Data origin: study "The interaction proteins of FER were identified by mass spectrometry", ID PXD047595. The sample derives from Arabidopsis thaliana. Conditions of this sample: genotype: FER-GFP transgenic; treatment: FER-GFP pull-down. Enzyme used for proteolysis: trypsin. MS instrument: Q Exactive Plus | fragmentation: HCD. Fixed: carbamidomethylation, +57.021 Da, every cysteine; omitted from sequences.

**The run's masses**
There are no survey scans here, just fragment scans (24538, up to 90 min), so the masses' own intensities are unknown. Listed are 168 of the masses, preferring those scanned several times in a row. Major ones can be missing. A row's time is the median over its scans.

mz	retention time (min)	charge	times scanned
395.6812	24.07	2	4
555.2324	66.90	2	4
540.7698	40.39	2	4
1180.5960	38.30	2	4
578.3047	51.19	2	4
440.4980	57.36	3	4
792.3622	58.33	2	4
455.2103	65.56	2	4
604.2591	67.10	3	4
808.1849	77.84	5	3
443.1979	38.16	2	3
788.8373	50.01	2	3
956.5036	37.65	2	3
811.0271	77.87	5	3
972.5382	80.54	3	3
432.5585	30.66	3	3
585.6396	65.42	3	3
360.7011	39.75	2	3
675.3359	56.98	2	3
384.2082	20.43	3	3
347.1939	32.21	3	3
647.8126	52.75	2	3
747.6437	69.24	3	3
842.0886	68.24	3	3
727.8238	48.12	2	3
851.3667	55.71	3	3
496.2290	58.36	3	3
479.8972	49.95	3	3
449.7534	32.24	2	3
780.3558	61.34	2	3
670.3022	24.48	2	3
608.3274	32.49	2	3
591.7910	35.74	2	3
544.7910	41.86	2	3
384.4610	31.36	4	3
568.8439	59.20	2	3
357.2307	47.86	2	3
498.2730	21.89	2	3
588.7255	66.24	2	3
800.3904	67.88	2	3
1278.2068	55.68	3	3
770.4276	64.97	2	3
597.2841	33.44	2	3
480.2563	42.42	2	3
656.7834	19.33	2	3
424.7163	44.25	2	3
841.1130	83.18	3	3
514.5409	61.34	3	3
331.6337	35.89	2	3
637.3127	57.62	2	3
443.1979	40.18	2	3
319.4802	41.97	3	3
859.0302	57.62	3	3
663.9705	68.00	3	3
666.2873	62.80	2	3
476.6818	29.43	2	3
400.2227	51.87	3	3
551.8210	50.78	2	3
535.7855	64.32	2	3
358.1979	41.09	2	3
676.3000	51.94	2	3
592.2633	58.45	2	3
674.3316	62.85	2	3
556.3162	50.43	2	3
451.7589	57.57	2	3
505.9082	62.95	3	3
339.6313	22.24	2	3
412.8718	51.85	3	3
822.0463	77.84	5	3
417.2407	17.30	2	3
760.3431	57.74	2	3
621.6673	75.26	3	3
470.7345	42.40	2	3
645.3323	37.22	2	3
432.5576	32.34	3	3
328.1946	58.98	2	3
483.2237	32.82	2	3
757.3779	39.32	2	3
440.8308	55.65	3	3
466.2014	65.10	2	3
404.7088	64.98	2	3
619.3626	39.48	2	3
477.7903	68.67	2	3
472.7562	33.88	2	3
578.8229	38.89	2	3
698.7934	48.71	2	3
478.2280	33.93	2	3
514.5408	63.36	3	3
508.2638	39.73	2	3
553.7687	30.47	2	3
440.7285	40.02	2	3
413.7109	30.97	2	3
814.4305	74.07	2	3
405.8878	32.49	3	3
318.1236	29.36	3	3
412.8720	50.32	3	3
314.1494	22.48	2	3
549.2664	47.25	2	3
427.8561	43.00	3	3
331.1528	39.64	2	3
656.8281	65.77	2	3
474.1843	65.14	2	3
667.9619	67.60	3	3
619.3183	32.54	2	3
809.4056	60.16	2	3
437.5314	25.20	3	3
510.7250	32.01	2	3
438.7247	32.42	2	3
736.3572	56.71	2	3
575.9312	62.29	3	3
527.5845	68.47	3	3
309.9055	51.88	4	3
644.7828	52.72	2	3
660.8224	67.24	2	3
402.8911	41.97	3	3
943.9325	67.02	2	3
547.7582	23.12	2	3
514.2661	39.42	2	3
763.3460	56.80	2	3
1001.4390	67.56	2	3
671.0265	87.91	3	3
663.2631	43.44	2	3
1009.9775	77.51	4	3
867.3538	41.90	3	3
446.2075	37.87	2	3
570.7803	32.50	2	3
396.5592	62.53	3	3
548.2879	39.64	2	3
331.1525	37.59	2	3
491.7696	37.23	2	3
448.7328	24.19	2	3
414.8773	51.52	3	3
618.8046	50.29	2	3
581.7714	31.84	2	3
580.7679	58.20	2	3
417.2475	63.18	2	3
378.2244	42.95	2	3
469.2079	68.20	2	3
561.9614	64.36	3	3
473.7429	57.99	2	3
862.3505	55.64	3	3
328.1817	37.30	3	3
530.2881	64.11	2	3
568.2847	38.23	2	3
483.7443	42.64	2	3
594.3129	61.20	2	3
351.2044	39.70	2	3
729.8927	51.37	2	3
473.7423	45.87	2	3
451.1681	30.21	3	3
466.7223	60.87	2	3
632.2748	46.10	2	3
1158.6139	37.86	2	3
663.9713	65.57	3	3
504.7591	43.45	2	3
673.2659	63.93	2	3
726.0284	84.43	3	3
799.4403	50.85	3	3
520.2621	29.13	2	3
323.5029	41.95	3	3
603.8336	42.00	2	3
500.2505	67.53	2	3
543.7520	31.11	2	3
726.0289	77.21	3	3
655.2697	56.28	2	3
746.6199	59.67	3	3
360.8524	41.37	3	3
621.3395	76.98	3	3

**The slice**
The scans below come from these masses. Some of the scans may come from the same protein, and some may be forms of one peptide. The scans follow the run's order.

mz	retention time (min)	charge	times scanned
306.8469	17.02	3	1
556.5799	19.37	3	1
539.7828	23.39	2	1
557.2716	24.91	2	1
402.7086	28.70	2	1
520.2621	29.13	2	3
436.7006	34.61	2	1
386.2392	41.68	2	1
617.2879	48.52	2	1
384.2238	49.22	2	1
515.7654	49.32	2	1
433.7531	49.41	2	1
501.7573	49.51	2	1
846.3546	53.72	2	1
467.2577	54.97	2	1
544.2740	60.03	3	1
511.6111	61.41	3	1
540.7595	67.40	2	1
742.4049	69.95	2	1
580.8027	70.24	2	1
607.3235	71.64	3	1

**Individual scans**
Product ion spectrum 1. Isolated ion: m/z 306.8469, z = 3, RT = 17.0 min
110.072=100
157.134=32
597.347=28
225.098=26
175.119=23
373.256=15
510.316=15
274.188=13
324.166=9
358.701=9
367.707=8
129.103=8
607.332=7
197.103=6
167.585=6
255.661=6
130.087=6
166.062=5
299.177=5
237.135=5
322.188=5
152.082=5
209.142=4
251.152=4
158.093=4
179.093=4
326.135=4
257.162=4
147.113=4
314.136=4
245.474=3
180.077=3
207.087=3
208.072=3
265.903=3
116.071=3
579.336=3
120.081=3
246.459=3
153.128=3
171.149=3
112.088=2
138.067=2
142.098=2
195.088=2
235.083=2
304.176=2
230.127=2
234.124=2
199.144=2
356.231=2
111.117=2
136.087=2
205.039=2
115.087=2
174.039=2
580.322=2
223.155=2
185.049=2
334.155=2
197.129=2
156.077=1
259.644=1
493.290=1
Plausible peptides:
1) AIHSHVVR (confidence 0.99)
Fragment annotation: [(110.072, "imm. H"), (112.088, "imm. R-NH3"), (157.134, "a2"), (158.093, "y1-NH3"), (171.149, "int(VV-CO)"), (175.119, "y1"), (197.103, "int(HS-CO)"), (199.144, "int(VV)"), (207.087, "int(HS-H2O)"), (209.142, "int(HV-CO)"), (223.155, "int(IH-CO)"), (225.098, "int(HS)"), (237.135, "int(HV)"), (245.474, "y6+++"), (251.152, "int(IH)"), (255.661, "y4++"), (257.162, "y2-NH3"), (274.188, "y2"), (299.177, "y5++"), (304.176, "b3-H2O"), (322.188, "b3"), (324.166, "int(SHV)"), (356.231, "y3-NH3"), (358.701, "y6-H2O++"), (367.707, "y6++"), (373.256, "y3"), (493.290, "y4-NH3"), (510.316, "y4"), (579.336, "y5-H2O"), (580.322, "y5-NH3"), (597.347, "y5")]

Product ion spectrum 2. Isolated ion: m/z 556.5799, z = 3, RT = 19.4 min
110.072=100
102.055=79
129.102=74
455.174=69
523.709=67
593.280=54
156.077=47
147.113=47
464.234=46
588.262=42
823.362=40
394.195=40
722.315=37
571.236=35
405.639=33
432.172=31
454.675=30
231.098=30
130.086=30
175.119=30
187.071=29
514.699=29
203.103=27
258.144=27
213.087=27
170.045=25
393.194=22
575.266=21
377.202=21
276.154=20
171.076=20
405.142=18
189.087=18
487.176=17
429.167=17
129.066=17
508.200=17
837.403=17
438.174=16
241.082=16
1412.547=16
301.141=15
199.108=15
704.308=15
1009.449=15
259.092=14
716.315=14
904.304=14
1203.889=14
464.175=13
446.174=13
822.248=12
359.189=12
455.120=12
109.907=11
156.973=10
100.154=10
Plausible peptides:
1) KSEENAGETEESTEK (confidence 0.99)
Fragment annotation: [(102.055, "imm. E"), (129.102, "y1-H2O"), (130.086, "y1-NH3"), (147.113, "y1"), (199.108, "b2-NH3"), (258.144, "y2-H2O"), (276.154, "y2"), (359.189, "y3-H2O"), (377.202, "y3"), (464.234, "y4"), (571.236, "b5-NH3"), (575.266, "y5-H2O"), (588.262, "b5"), (593.280, "y5"), (704.308, "y6-H2O"), (716.315, "b7"), (722.315, "y6"), (823.362, "y7"), (1009.449, "y9")]

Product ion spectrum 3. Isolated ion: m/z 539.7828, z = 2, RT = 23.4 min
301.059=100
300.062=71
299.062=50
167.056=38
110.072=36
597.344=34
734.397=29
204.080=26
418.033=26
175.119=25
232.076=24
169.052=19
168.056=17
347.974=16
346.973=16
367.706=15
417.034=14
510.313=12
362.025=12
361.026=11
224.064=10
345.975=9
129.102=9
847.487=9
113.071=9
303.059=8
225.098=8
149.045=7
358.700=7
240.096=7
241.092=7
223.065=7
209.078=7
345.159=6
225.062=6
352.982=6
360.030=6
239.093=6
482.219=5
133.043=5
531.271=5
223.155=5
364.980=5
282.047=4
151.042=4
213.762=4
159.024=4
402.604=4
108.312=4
Against scan 1, the neutral mass is about 160.03 Da heavier. Recurring here: that scan's y1, y4, y5 and y6++. Moved by the same mass: that scan's b3 to 482.219 (b4 here).
Plausible peptides:
1) CAIHSHVVR (confidence 0.99)
Fragment annotation: [(110.072, "imm. H"), (133.043, "a1"), (175.119, "y1"), (204.080, "a2"), (232.076, "b2"), (345.159, "b3"), (358.700, "y6-H2O++"), (367.706, "y6++"), (482.219, "b4"), (510.313, "y4"), (531.271, "precursor-NH3++"), (597.344, "y5"), (734.397, "y6"), (847.487, "y7")]

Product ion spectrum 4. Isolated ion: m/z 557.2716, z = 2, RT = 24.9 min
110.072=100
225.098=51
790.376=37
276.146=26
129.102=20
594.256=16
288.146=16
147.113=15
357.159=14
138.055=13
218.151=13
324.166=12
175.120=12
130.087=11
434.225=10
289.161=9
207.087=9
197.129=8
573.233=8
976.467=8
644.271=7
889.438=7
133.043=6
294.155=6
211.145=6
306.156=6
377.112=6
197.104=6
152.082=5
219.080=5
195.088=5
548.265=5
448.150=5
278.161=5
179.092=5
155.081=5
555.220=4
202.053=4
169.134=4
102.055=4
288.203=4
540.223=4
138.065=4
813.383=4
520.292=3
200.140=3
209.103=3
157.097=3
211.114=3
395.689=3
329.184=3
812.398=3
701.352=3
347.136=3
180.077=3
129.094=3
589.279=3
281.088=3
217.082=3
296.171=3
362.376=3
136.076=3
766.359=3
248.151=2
Plausible peptides:
1) HSVPVCSEAK (confidence 0.99)
Fragment annotation: [(102.055, "imm. E"), (110.072, "imm. H"), (129.102, "y1-H2O"), (130.087, "y1-NH3"), (133.043, "imm. C(cam)"), (147.113, "y1"), (169.134, "int(VP-CO)"), (197.104, "a2"), (197.129, "int(VP)"), (200.140, "y2-H2O"), (207.087, "b2-H2O"), (217.082, "int(SE)"), (218.151, "y2"), (225.098, "b2"), (296.171, "a3"), (306.156, "b3-H2O"), (324.166, "b3"), (329.184, "y3-H2O"), (347.136, "int(VCS)"), (357.159, "int(PVC)"), (377.112, "int(CSE)"), (395.689, "y7++"), (434.225, "y4"), (448.150, "int(CSEA)"), (520.292, "b5"), (548.265, "precursor-H2O++"), (573.233, "int(PVCSE)"), (594.256, "y5"), (644.271, "int(PVCSEA)"), (790.376, "y7"), (889.438, "y8")]

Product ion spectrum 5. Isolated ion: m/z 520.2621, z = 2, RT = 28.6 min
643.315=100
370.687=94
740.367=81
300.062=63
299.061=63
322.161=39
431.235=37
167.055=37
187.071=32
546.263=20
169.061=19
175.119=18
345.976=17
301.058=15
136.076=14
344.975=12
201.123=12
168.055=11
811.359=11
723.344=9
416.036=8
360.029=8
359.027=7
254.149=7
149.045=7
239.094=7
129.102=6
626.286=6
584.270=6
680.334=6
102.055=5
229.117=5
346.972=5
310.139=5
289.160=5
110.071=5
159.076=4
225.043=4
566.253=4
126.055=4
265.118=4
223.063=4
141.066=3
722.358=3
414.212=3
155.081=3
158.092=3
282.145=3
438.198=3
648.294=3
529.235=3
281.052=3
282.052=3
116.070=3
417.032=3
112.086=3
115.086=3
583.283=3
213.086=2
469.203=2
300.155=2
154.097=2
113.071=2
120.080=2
Plausible peptides:
1) EGIPPDQQR (confidence 0.99)
Fragment annotation: [(102.055, "a1"), (112.086, "imm. R-NH3"), (158.092, "y1-NH3"), (159.076, "a2"), (169.061, "b2-H2O"), (175.119, "y1"), (187.071, "b2"), (213.086, "int(PD)"), (282.145, "b3-H2O"), (300.155, "b3"), (310.139, "int(PPD)"), (322.161, "y5++"), (370.687, "y6++"), (414.212, "y3-NH3"), (431.235, "y3"), (438.198, "int(PPDQ)"), (469.203, "int(PDQQ)"), (529.235, "y4-NH3"), (546.263, "y4"), (566.253, "int(PPDQQ)"), (626.286, "y5-NH3"), (643.315, "y5"), (722.358, "y6-H2O"), (723.344, "y6-NH3"), (740.367, "y6")]

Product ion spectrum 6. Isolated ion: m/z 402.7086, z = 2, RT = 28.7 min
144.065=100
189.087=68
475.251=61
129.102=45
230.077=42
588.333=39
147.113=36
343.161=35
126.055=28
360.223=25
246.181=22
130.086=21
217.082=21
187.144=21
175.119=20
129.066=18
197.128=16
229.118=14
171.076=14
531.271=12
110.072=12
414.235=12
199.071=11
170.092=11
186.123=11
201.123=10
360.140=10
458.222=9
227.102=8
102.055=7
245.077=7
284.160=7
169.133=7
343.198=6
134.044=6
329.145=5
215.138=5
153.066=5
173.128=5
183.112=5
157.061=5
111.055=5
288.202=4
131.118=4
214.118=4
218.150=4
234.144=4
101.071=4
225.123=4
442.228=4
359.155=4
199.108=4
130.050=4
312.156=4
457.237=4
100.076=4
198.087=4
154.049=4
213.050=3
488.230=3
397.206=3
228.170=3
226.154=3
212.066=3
Plausible peptides:
1) SEIDNVK (confidence 0.85)
2) anything else (confidence 0.15)
Fragment annotation: [(102.055, "imm. E"), (129.102, "y1-H2O"), (130.086, "y1-NH3"), (147.113, "y1"), (189.087, "a2"), (199.071, "b2-H2O"), (217.082, "b2"), (228.170, "y2-H2O"), (246.181, "y2"), (312.156, "b3-H2O"), (329.145, "int(DNV)"), (343.161, "int(IDN)"), (343.198, "y3-NH3"), (360.223, "y3"), (442.228, "int(IDNV)"), (457.237, "y4-H2O"), (458.222, "y4-NH3"), (475.251, "y4"), (588.333, "y5")]

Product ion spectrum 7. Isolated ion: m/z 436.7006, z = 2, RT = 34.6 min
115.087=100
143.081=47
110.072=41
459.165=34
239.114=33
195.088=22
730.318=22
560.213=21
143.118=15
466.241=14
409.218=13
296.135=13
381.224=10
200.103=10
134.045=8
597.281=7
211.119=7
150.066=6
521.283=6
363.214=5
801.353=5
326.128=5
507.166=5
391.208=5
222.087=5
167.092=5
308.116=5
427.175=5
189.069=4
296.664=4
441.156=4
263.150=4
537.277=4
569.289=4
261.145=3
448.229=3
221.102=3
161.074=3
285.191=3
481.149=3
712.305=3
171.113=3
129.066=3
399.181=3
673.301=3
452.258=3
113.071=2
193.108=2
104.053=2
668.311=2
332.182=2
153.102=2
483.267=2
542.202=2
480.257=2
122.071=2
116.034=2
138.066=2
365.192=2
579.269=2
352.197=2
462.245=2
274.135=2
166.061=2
Plausible peptides: no confident match

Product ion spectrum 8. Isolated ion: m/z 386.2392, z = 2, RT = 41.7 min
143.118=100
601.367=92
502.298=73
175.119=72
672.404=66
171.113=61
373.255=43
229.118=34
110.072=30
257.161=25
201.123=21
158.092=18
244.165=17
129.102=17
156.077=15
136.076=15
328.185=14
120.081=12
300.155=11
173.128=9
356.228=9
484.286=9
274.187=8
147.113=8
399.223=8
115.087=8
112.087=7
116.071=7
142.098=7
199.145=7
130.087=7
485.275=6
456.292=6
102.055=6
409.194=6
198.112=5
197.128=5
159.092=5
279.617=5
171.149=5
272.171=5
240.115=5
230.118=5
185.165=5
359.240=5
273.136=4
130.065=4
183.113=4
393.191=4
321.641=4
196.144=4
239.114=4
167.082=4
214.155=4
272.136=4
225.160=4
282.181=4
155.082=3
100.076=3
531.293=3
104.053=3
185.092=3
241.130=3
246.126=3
Plausible peptides:
1) VAVEVVR (confidence 0.99)
Fragment annotation: [(102.055, "imm. E"), (112.087, "imm. R-NH3"), (143.118, "a2"), (158.092, "y1-NH3"), (171.113, "b2"), (171.149, "int(VV-CO)"), (175.119, "y1"), (199.145, "int(VV)"), (201.123, "int(VE-CO)"), (229.118, "int(VE)"), (257.161, "y2-NH3"), (274.187, "y2"), (300.155, "int(AVE)"), (328.185, "int(VEV)"), (356.228, "y3-NH3"), (373.255, "y3"), (399.223, "b4"), (484.286, "y4-H2O"), (485.275, "y4-NH3"), (502.298, "y4"), (601.367, "y5"), (672.404, "y6")]

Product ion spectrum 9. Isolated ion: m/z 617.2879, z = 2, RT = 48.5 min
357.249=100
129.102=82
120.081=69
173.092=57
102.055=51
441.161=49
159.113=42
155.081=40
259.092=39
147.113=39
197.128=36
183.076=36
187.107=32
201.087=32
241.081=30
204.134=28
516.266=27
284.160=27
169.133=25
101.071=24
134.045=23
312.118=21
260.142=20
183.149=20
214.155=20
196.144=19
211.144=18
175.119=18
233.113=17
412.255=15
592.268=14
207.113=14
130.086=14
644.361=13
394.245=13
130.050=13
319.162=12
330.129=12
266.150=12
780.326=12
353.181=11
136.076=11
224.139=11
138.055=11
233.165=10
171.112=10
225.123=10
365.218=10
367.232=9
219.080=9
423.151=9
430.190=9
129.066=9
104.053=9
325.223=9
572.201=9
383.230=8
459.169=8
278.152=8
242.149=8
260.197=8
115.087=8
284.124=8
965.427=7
Plausible peptides:
1) EAEEMKPVSVD (confidence 0.99)
Fragment annotation: [(102.055, "a1"), (104.053, "imm. M"), (134.045, "y1"), (173.092, "a2"), (183.076, "b2-H2O"), (201.087, "b2"), (233.113, "y2"), (266.150, "int(PVS-H2O)"), (284.160, "int(PVS)"), (312.118, "b3-H2O"), (325.223, "int(KPV)"), (330.129, "b3"), (383.230, "int(PVSV)"), (412.255, "int(KPVS)"), (441.161, "b4-H2O"), (459.169, "b4"), (516.266, "y5"), (572.201, "b5-H2O"), (644.361, "y6")]

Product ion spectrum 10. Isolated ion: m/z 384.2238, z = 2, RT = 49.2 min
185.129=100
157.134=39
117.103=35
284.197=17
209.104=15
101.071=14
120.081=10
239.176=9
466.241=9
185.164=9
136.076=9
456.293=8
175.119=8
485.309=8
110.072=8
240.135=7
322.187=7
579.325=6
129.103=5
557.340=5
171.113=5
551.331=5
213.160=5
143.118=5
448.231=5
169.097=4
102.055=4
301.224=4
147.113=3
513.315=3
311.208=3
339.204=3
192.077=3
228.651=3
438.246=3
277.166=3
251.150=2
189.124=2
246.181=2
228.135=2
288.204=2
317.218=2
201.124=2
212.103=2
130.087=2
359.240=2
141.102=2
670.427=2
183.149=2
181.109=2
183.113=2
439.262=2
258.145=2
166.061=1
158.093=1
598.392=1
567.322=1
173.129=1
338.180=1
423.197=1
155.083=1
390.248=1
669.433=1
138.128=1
Plausible peptides:
1) TVQHLIG (confidence 0.50)
2) anything else (confidence 0.50)
Fragment annotation: [(101.071, "imm. Q"), (110.072, "imm. H"), (171.113, "y2-H2O"), (173.129, "a2"), (183.113, "b2-H2O"), (189.124, "y2"), (201.124, "b2"), (284.197, "y3-H2O"), (438.246, "a4"), (439.262, "y4"), (448.231, "b4-H2O"), (466.241, "b4"), (551.331, "a5"), (567.322, "y5"), (579.325, "b5")]

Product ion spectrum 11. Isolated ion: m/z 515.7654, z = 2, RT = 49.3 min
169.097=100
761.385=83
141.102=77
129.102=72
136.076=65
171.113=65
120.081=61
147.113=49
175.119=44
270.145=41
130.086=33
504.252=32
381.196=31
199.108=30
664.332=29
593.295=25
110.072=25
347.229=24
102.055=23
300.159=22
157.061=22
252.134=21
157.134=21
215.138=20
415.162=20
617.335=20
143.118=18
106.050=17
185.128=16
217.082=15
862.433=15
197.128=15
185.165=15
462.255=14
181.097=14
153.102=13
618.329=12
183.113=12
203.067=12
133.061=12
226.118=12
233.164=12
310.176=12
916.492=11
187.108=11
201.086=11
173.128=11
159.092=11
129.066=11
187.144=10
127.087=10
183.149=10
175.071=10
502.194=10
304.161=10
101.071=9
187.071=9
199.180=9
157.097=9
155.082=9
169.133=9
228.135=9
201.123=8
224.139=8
Plausible peptides:
1) APTPAMDSLK (confidence 0.99)
Fragment annotation: [(129.102, "y1-H2O"), (130.086, "y1-NH3"), (141.102, "a2"), (147.113, "y1"), (169.097, "b2"), (252.134, "b3-H2O"), (270.145, "b3"), (347.229, "y3"), (381.196, "y7++"), (415.162, "int(PAMD)"), (462.255, "y4"), (502.194, "int(PAMDS)"), (593.295, "y5"), (664.332, "y6"), (761.385, "y7"), (862.433, "y8")]

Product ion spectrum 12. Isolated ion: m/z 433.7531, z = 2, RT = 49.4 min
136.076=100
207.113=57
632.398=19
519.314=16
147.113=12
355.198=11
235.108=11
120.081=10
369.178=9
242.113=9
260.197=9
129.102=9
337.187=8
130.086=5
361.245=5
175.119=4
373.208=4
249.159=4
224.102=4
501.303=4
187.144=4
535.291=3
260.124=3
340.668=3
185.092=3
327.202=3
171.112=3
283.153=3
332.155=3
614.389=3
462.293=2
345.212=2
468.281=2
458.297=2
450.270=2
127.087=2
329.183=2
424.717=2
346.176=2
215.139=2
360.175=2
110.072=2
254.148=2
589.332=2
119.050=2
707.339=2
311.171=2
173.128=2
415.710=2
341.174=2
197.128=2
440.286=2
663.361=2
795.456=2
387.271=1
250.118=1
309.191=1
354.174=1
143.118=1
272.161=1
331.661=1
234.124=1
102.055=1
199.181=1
Plausible peptides:
1) AYLGTTIK (confidence 0.99)
Fragment annotation: [(129.102, "y1-H2O"), (130.086, "y1-NH3"), (136.076, "imm. Y"), (143.118, "int(LG-CO)"), (147.113, "y1"), (171.112, "int(LG)"), (187.144, "int(TI-CO)"), (197.128, "int(TI-H2O)"), (207.113, "a2"), (215.139, "int(TI)"), (235.108, "b2"), (242.113, "int(GTT-H2O)"), (254.148, "int(LGT-H2O)"), (260.124, "int(GTT)"), (260.197, "y2"), (272.161, "int(LGT)"), (361.245, "y3"), (373.208, "int(LGTT)"), (462.293, "y4"), (501.303, "y5-H2O"), (519.314, "y5"), (614.389, "y6-H2O"), (632.398, "y6"), (795.456, "y7")]

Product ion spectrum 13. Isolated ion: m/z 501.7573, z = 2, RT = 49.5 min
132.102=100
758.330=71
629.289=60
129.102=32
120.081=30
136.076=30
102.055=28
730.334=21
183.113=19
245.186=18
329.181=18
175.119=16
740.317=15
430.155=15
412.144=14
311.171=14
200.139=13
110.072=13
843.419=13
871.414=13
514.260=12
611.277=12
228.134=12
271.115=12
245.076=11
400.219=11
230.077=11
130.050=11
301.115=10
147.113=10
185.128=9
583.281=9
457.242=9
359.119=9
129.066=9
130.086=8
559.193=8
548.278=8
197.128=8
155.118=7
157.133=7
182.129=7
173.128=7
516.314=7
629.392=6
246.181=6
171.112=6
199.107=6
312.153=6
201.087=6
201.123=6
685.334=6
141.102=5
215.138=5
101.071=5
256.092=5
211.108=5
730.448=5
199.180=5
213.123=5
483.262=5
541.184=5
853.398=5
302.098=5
Plausible peptides:
1) KAEAGGDELL (confidence 0.99)
Fragment annotation: [(101.071, "int(AG-CO)"), (102.055, "imm. E"), (129.066, "int(AG)"), (132.102, "y1"), (182.129, "b2-H2O"), (183.113, "b2-NH3"), (200.139, "b2"), (201.087, "int(AE)"), (230.077, "int(GGD)"), (245.076, "int(DE)"), (245.186, "y2"), (301.115, "int(AGGD)"), (302.098, "int(GDE)"), (311.171, "b3-H2O"), (312.153, "b3-NH3"), (329.181, "b3"), (359.119, "int(GGDE)"), (400.219, "b4"), (457.242, "b5"), (514.260, "b6"), (611.277, "b7-H2O"), (629.289, "b7"), (730.334, "a8"), (740.317, "b8-H2O"), (758.330, "b8"), (843.419, "a9"), (853.398, "b9-H2O"), (871.414, "b9")]

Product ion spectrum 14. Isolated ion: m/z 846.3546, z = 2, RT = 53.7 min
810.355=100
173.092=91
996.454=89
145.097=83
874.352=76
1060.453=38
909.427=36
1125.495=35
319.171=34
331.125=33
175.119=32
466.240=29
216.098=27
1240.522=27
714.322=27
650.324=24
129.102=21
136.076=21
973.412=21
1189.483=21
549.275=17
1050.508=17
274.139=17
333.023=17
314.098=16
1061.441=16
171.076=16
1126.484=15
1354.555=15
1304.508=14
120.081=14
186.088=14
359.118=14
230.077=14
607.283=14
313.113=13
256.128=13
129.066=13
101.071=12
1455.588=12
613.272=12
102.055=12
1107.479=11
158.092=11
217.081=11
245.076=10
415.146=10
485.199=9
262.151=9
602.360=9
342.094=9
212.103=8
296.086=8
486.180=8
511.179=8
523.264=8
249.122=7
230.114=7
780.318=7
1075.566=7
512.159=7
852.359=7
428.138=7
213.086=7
Plausible peptides:
1) TATNDESVCTM(ox)FGSR (confidence 0.99)
Fragment annotation: [(102.055, "imm. E"), (120.081, "imm. F"), (145.097, "a2"), (158.092, "y1-NH3"), (173.092, "b2"), (175.119, "y1"), (216.098, "int(TN)"), (217.081, "int(ES)"), (230.077, "int(ND)"), (245.076, "int(DE)"), (256.128, "b3-H2O"), (262.151, "y2"), (274.139, "b3"), (313.113, "int(TND-H2O)"), (319.171, "y3"), (331.125, "int(TND)"), (359.118, "int(NDE)"), (466.240, "y4"), (485.199, "b5-H2O"), (486.180, "b5-NH3"), (549.275, "y5-CH4SO"), (613.272, "y5"), (650.324, "y6-CH4SO"), (714.322, "y6"), (810.355, "y7-CH4SO"), (874.352, "y7"), (909.427, "y8-CH4SO"), (973.412, "y8"), (996.454, "y9-CH4SO"), (1060.453, "y9"), (1125.495, "y10-CH4SO"), (1240.522, "y11-CH4SO")]

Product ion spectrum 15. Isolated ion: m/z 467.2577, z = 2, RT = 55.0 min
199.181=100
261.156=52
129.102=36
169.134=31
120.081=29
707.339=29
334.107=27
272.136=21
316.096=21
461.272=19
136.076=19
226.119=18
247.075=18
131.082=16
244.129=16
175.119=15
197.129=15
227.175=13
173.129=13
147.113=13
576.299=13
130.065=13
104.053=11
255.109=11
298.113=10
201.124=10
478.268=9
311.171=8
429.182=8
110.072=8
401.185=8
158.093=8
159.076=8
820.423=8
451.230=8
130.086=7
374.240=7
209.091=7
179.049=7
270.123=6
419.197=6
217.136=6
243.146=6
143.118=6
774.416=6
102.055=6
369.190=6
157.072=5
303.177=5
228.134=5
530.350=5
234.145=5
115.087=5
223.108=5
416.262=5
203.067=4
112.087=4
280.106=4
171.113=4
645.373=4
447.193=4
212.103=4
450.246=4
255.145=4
Plausible peptides:
1) LIMDSINK (confidence 0.99)
Fragment annotation: [(104.053, "imm. M"), (129.102, "y1-H2O"), (130.086, "y1-NH3"), (147.113, "y1"), (199.181, "a2"), (227.175, "b2"), (243.146, "y2-H2O"), (244.129, "y2-NH3"), (261.156, "y2"), (316.096, "int(MDS-H2O)"), (334.107, "int(MDS)"), (374.240, "y3"), (447.193, "int(IMDS)"), (461.272, "y4"), (576.299, "y5"), (707.339, "y6"), (820.423, "y7")]

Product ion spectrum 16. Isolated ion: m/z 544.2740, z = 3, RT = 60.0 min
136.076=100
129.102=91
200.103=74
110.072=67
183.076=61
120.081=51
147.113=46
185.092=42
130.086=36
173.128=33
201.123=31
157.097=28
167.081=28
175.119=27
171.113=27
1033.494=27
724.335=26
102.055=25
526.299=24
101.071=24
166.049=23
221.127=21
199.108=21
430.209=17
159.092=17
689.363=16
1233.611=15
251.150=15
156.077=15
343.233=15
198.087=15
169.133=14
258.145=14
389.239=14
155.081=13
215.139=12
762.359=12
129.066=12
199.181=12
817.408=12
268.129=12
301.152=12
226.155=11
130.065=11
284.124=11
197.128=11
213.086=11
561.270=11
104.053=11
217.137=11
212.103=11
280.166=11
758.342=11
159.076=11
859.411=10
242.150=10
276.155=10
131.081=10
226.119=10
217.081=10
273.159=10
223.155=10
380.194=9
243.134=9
Plausible peptides:
1) AQTPSLSEQYHLEK (confidence 0.99)
Fragment annotation: [(101.071, "imm. Q"), (102.055, "imm. E"), (110.072, "imm. H"), (129.102, "y1-H2O"), (130.086, "y1-NH3"), (136.076, "imm. Y"), (147.113, "y1"), (183.076, "b2-NH3"), (200.103, "b2"), (258.145, "y2-H2O"), (276.155, "y2"), (284.124, "b3-NH3"), (301.152, "b3"), (380.194, "b4-H2O"), (389.239, "y3"), (526.299, "y4"), (689.363, "y5"), (1033.494, "y8"), (1233.611, "y10")]

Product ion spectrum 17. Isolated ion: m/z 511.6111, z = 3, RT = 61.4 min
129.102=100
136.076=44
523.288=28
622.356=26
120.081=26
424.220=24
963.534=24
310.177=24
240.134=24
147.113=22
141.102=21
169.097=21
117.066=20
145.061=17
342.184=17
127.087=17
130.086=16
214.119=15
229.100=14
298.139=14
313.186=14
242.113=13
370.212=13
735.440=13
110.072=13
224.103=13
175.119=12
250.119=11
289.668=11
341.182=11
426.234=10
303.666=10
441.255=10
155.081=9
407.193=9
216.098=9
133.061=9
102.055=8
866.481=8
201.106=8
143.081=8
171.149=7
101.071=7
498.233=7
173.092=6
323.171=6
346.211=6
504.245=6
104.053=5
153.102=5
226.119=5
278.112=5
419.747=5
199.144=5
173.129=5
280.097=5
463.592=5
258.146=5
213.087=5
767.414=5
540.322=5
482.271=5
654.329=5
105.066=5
Plausible peptides:
1) SGPAEKPMIVVNYK (confidence 0.99)
Fragment annotation: [(102.055, "imm. E"), (104.053, "imm. M"), (117.066, "a2"), (129.102, "y1-H2O"), (130.086, "y1-NH3"), (136.076, "imm. Y"), (145.061, "b2"), (147.113, "y1"), (214.119, "a3"), (224.103, "b3-H2O"), (226.119, "int(GPA)"), (242.113, "b3"), (298.139, "int(PAE)"), (310.177, "y2"), (313.186, "int(VVN)"), (342.184, "int(PMI)"), (407.193, "y3-NH3"), (424.220, "y3"), (426.234, "int(PAEK)"), (441.255, "int(PMIV)"), (463.592, "y12+++"), (482.271, "y8++"), (523.288, "y4"), (540.322, "int(PMIVV)"), (622.356, "y5"), (654.329, "int(PAEKPM)"), (735.440, "y6"), (866.481, "y7"), (963.534, "y8")]

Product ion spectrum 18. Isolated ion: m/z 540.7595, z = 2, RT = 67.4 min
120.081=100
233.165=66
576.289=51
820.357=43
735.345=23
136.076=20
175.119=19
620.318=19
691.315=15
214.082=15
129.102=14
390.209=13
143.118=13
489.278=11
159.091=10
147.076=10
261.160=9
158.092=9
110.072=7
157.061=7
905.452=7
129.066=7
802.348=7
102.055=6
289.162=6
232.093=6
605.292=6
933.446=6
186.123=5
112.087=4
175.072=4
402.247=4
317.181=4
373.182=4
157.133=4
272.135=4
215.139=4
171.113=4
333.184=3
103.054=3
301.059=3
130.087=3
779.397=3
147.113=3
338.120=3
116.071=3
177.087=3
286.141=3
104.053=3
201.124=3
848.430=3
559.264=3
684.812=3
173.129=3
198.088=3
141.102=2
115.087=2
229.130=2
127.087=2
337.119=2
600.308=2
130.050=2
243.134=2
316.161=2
Plausible peptides:
1) FIEDWGSAR (confidence 0.99)
Fragment annotation: [(102.055, "imm. E"), (112.087, "imm. R-NH3"), (120.081, "imm. F"), (158.092, "y1-NH3"), (159.091, "imm. W"), (175.119, "y1"), (215.139, "int(IE-CO)"), (229.130, "y2-NH3"), (233.165, "a2"), (243.134, "int(IE)"), (261.160, "b2"), (316.161, "y3-NH3"), (333.184, "y3"), (373.182, "y4-NH3"), (390.209, "b3"), (559.264, "y5-NH3"), (576.289, "y5"), (691.315, "b5"), (802.348, "y7-H2O"), (820.357, "y7"), (933.446, "y8")]
Likely also present: SSGIDMSIGGR (2+), giving b2 175.072, b3 232.093, y3 289.162, y4 402.247, y5 489.278, y6 620.318, y7 735.345, y8 848.430, y9 905.452

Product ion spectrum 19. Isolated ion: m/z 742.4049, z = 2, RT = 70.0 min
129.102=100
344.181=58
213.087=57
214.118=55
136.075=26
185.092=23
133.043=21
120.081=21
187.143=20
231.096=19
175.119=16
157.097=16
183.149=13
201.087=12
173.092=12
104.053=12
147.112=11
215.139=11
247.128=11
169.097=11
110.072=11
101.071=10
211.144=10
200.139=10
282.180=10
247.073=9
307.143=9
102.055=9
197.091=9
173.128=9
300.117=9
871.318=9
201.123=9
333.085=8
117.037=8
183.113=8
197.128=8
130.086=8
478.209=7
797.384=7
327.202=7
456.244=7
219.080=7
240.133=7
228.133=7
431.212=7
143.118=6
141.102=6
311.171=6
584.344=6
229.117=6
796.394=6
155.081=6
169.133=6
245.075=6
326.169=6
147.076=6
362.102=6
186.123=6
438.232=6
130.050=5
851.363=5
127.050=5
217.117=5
Plausible peptides:
1) VNITEKPIASSPDL (confidence 0.65)
2) anything else (confidence 0.35)
Fragment annotation: [(102.055, "imm. E"), (186.123, "a2"), (197.091, "b2-NH3"), (214.118, "b2"), (229.117, "y2-H2O"), (247.128, "y2"), (326.169, "y3-H2O"), (327.202, "b3"), (344.181, "y3"), (431.212, "y4")]

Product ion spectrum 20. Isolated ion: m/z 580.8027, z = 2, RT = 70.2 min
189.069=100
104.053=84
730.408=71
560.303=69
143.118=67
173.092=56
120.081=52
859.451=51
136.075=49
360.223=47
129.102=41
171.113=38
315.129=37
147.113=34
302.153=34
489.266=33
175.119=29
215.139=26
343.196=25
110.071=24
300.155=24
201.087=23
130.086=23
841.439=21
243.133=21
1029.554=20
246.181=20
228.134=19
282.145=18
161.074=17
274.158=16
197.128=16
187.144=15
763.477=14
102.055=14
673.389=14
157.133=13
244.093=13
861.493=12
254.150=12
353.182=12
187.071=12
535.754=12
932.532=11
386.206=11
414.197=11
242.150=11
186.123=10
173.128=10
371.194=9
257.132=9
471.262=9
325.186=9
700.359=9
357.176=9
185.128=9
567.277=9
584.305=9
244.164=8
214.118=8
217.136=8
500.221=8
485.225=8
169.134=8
Plausible peptides:
1) MGIEGIAENVK (confidence 0.99)
Fragment annotation: [(102.055, "imm. E"), (104.053, "imm. M"), (129.102, "y1-H2O"), (130.086, "y1-NH3"), (143.118, "int(GI-CO)"), (147.113, "y1"), (157.133, "int(IA-CO)"), (161.074, "a2"), (171.113, "int(GI)"), (173.092, "int(AE-CO)"), (185.128, "int(IA)"), (186.123, "int(NV-CO)"), (187.071, "int(EG)"), (189.069, "b2"), (201.087, "int(AE)"), (214.118, "int(NV)"), (215.139, "int(IE-CO)"), (242.150, "int(GIA)"), (243.133, "int(IE)"), (244.093, "int(EN)"), (246.181, "y2"), (274.158, "a3"), (282.145, "int(GIE-H2O)"), (300.155, "int(GIE)"), (302.153, "b3"), (315.129, "int(AEN)"), (343.196, "y3-NH3"), (357.176, "int(GIEG)"), (360.223, "y3"), (371.194, "int(EGIA)"), (414.197, "int(AENV)"), (489.266, "y4"), (560.303, "y5"), (673.389, "y6"), (730.408, "y7"), (841.439, "y8-H2O"), (859.451, "y8"), (1029.554, "y10")]

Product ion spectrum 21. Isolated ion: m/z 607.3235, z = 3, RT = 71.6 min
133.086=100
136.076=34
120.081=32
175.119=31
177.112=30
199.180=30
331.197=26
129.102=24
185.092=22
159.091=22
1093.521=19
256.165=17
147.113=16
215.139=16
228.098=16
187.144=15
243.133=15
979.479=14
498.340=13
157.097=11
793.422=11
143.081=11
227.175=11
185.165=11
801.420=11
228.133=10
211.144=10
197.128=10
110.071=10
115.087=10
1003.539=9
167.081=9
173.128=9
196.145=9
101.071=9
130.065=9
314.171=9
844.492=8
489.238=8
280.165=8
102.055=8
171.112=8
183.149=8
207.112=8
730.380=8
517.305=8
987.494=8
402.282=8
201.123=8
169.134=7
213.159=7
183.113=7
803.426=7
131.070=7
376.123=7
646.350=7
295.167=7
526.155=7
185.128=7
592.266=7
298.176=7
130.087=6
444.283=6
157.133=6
Plausible peptides:
1) AAILGSTLNGEFEDVKR (confidence 0.99)
Fragment annotation: [(102.055, "imm. E"), (115.087, "a2"), (120.081, "imm. F"), (143.081, "b2"), (175.119, "y1"), (256.165, "b3"), (402.282, "y3"), (517.305, "y4"), (646.350, "y5"), (793.422, "y6"), (979.479, "y8"), (1093.521, "y9")]

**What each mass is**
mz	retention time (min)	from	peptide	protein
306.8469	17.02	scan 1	AIHSHVVR	RPS26A (or a close relative)
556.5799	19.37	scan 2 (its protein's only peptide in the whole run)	KSEENAGETEESTEK	At1g29470 (rests on one peptide)
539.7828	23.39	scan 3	CAIHSHVVR	RPS26A (or a close relative)
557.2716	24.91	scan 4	HSVPVCSEAK	Clustered mitochondria protein homolog (A0A7G2EQQ3)
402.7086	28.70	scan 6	SEIDNVK	-
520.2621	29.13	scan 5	EGIPPDQQR	RPL40A (or a close relative)
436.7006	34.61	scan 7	not assigned	-
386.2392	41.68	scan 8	VAVEVVR	RPS17
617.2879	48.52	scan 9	EAEEMKPVSVD	CYSC1
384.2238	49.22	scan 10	TVQHLIG (uncertain)	S-ACP-DES6, if the peptide is right
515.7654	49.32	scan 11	APTPAMDSLK	PGM1 (or a close relative)
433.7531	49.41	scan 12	AYLGTTIK	HSP70-3
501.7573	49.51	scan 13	KAEAGGDELL	RPS17
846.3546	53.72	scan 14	TATNDESVCTM(ox)FGSR	GAD2
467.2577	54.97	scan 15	LIMDSINK	GAD2
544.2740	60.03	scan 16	AQTPSLSEQYHLEK	COX6B-1
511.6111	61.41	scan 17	SGPAEKPMIVVNYK	HSP70-3
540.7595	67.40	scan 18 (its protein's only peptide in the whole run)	FIEDWGSAR	At2g31490 (Q9SIQ8) (rests on one peptide)
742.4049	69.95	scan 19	VNITEKPIASSPDL (uncertain)	Clustered mitochondria protein homolog (A0A7G2EQQ3), if the peptide is right
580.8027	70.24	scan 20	MGIEGIAENVK	GAD2
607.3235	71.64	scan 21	AAILGSTLNGEFEDVKR	GAD2

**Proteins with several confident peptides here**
- Scans 1 and 3: 2 peptides of Small ribosomal subunit protein eS26y (RPS26A, P49206). These scans cover residues 77-85 of its 131 residues. Each could also come from a close relative.
- Scans 8 and 13: 2 peptides of Small ribosomal subunit protein uS17c (RPS17, P16180). These scans cover residues 66-72 and 130-139 of its 149 residues.
- Scans 12 and 17: 2 peptides of Heat shock 70 kDa protein 3 (HSP70-3, O65719). These scans cover residues 99-112 and 137-144 of its 649 residues.
- Scans 14, 15, 20 and 21: 4 peptides of Glutamate decarboxylase 2 (GAD2, Q42472). These scans cover residues 6-20, 74-81, 206-222 and 454-464 of its 494 residues.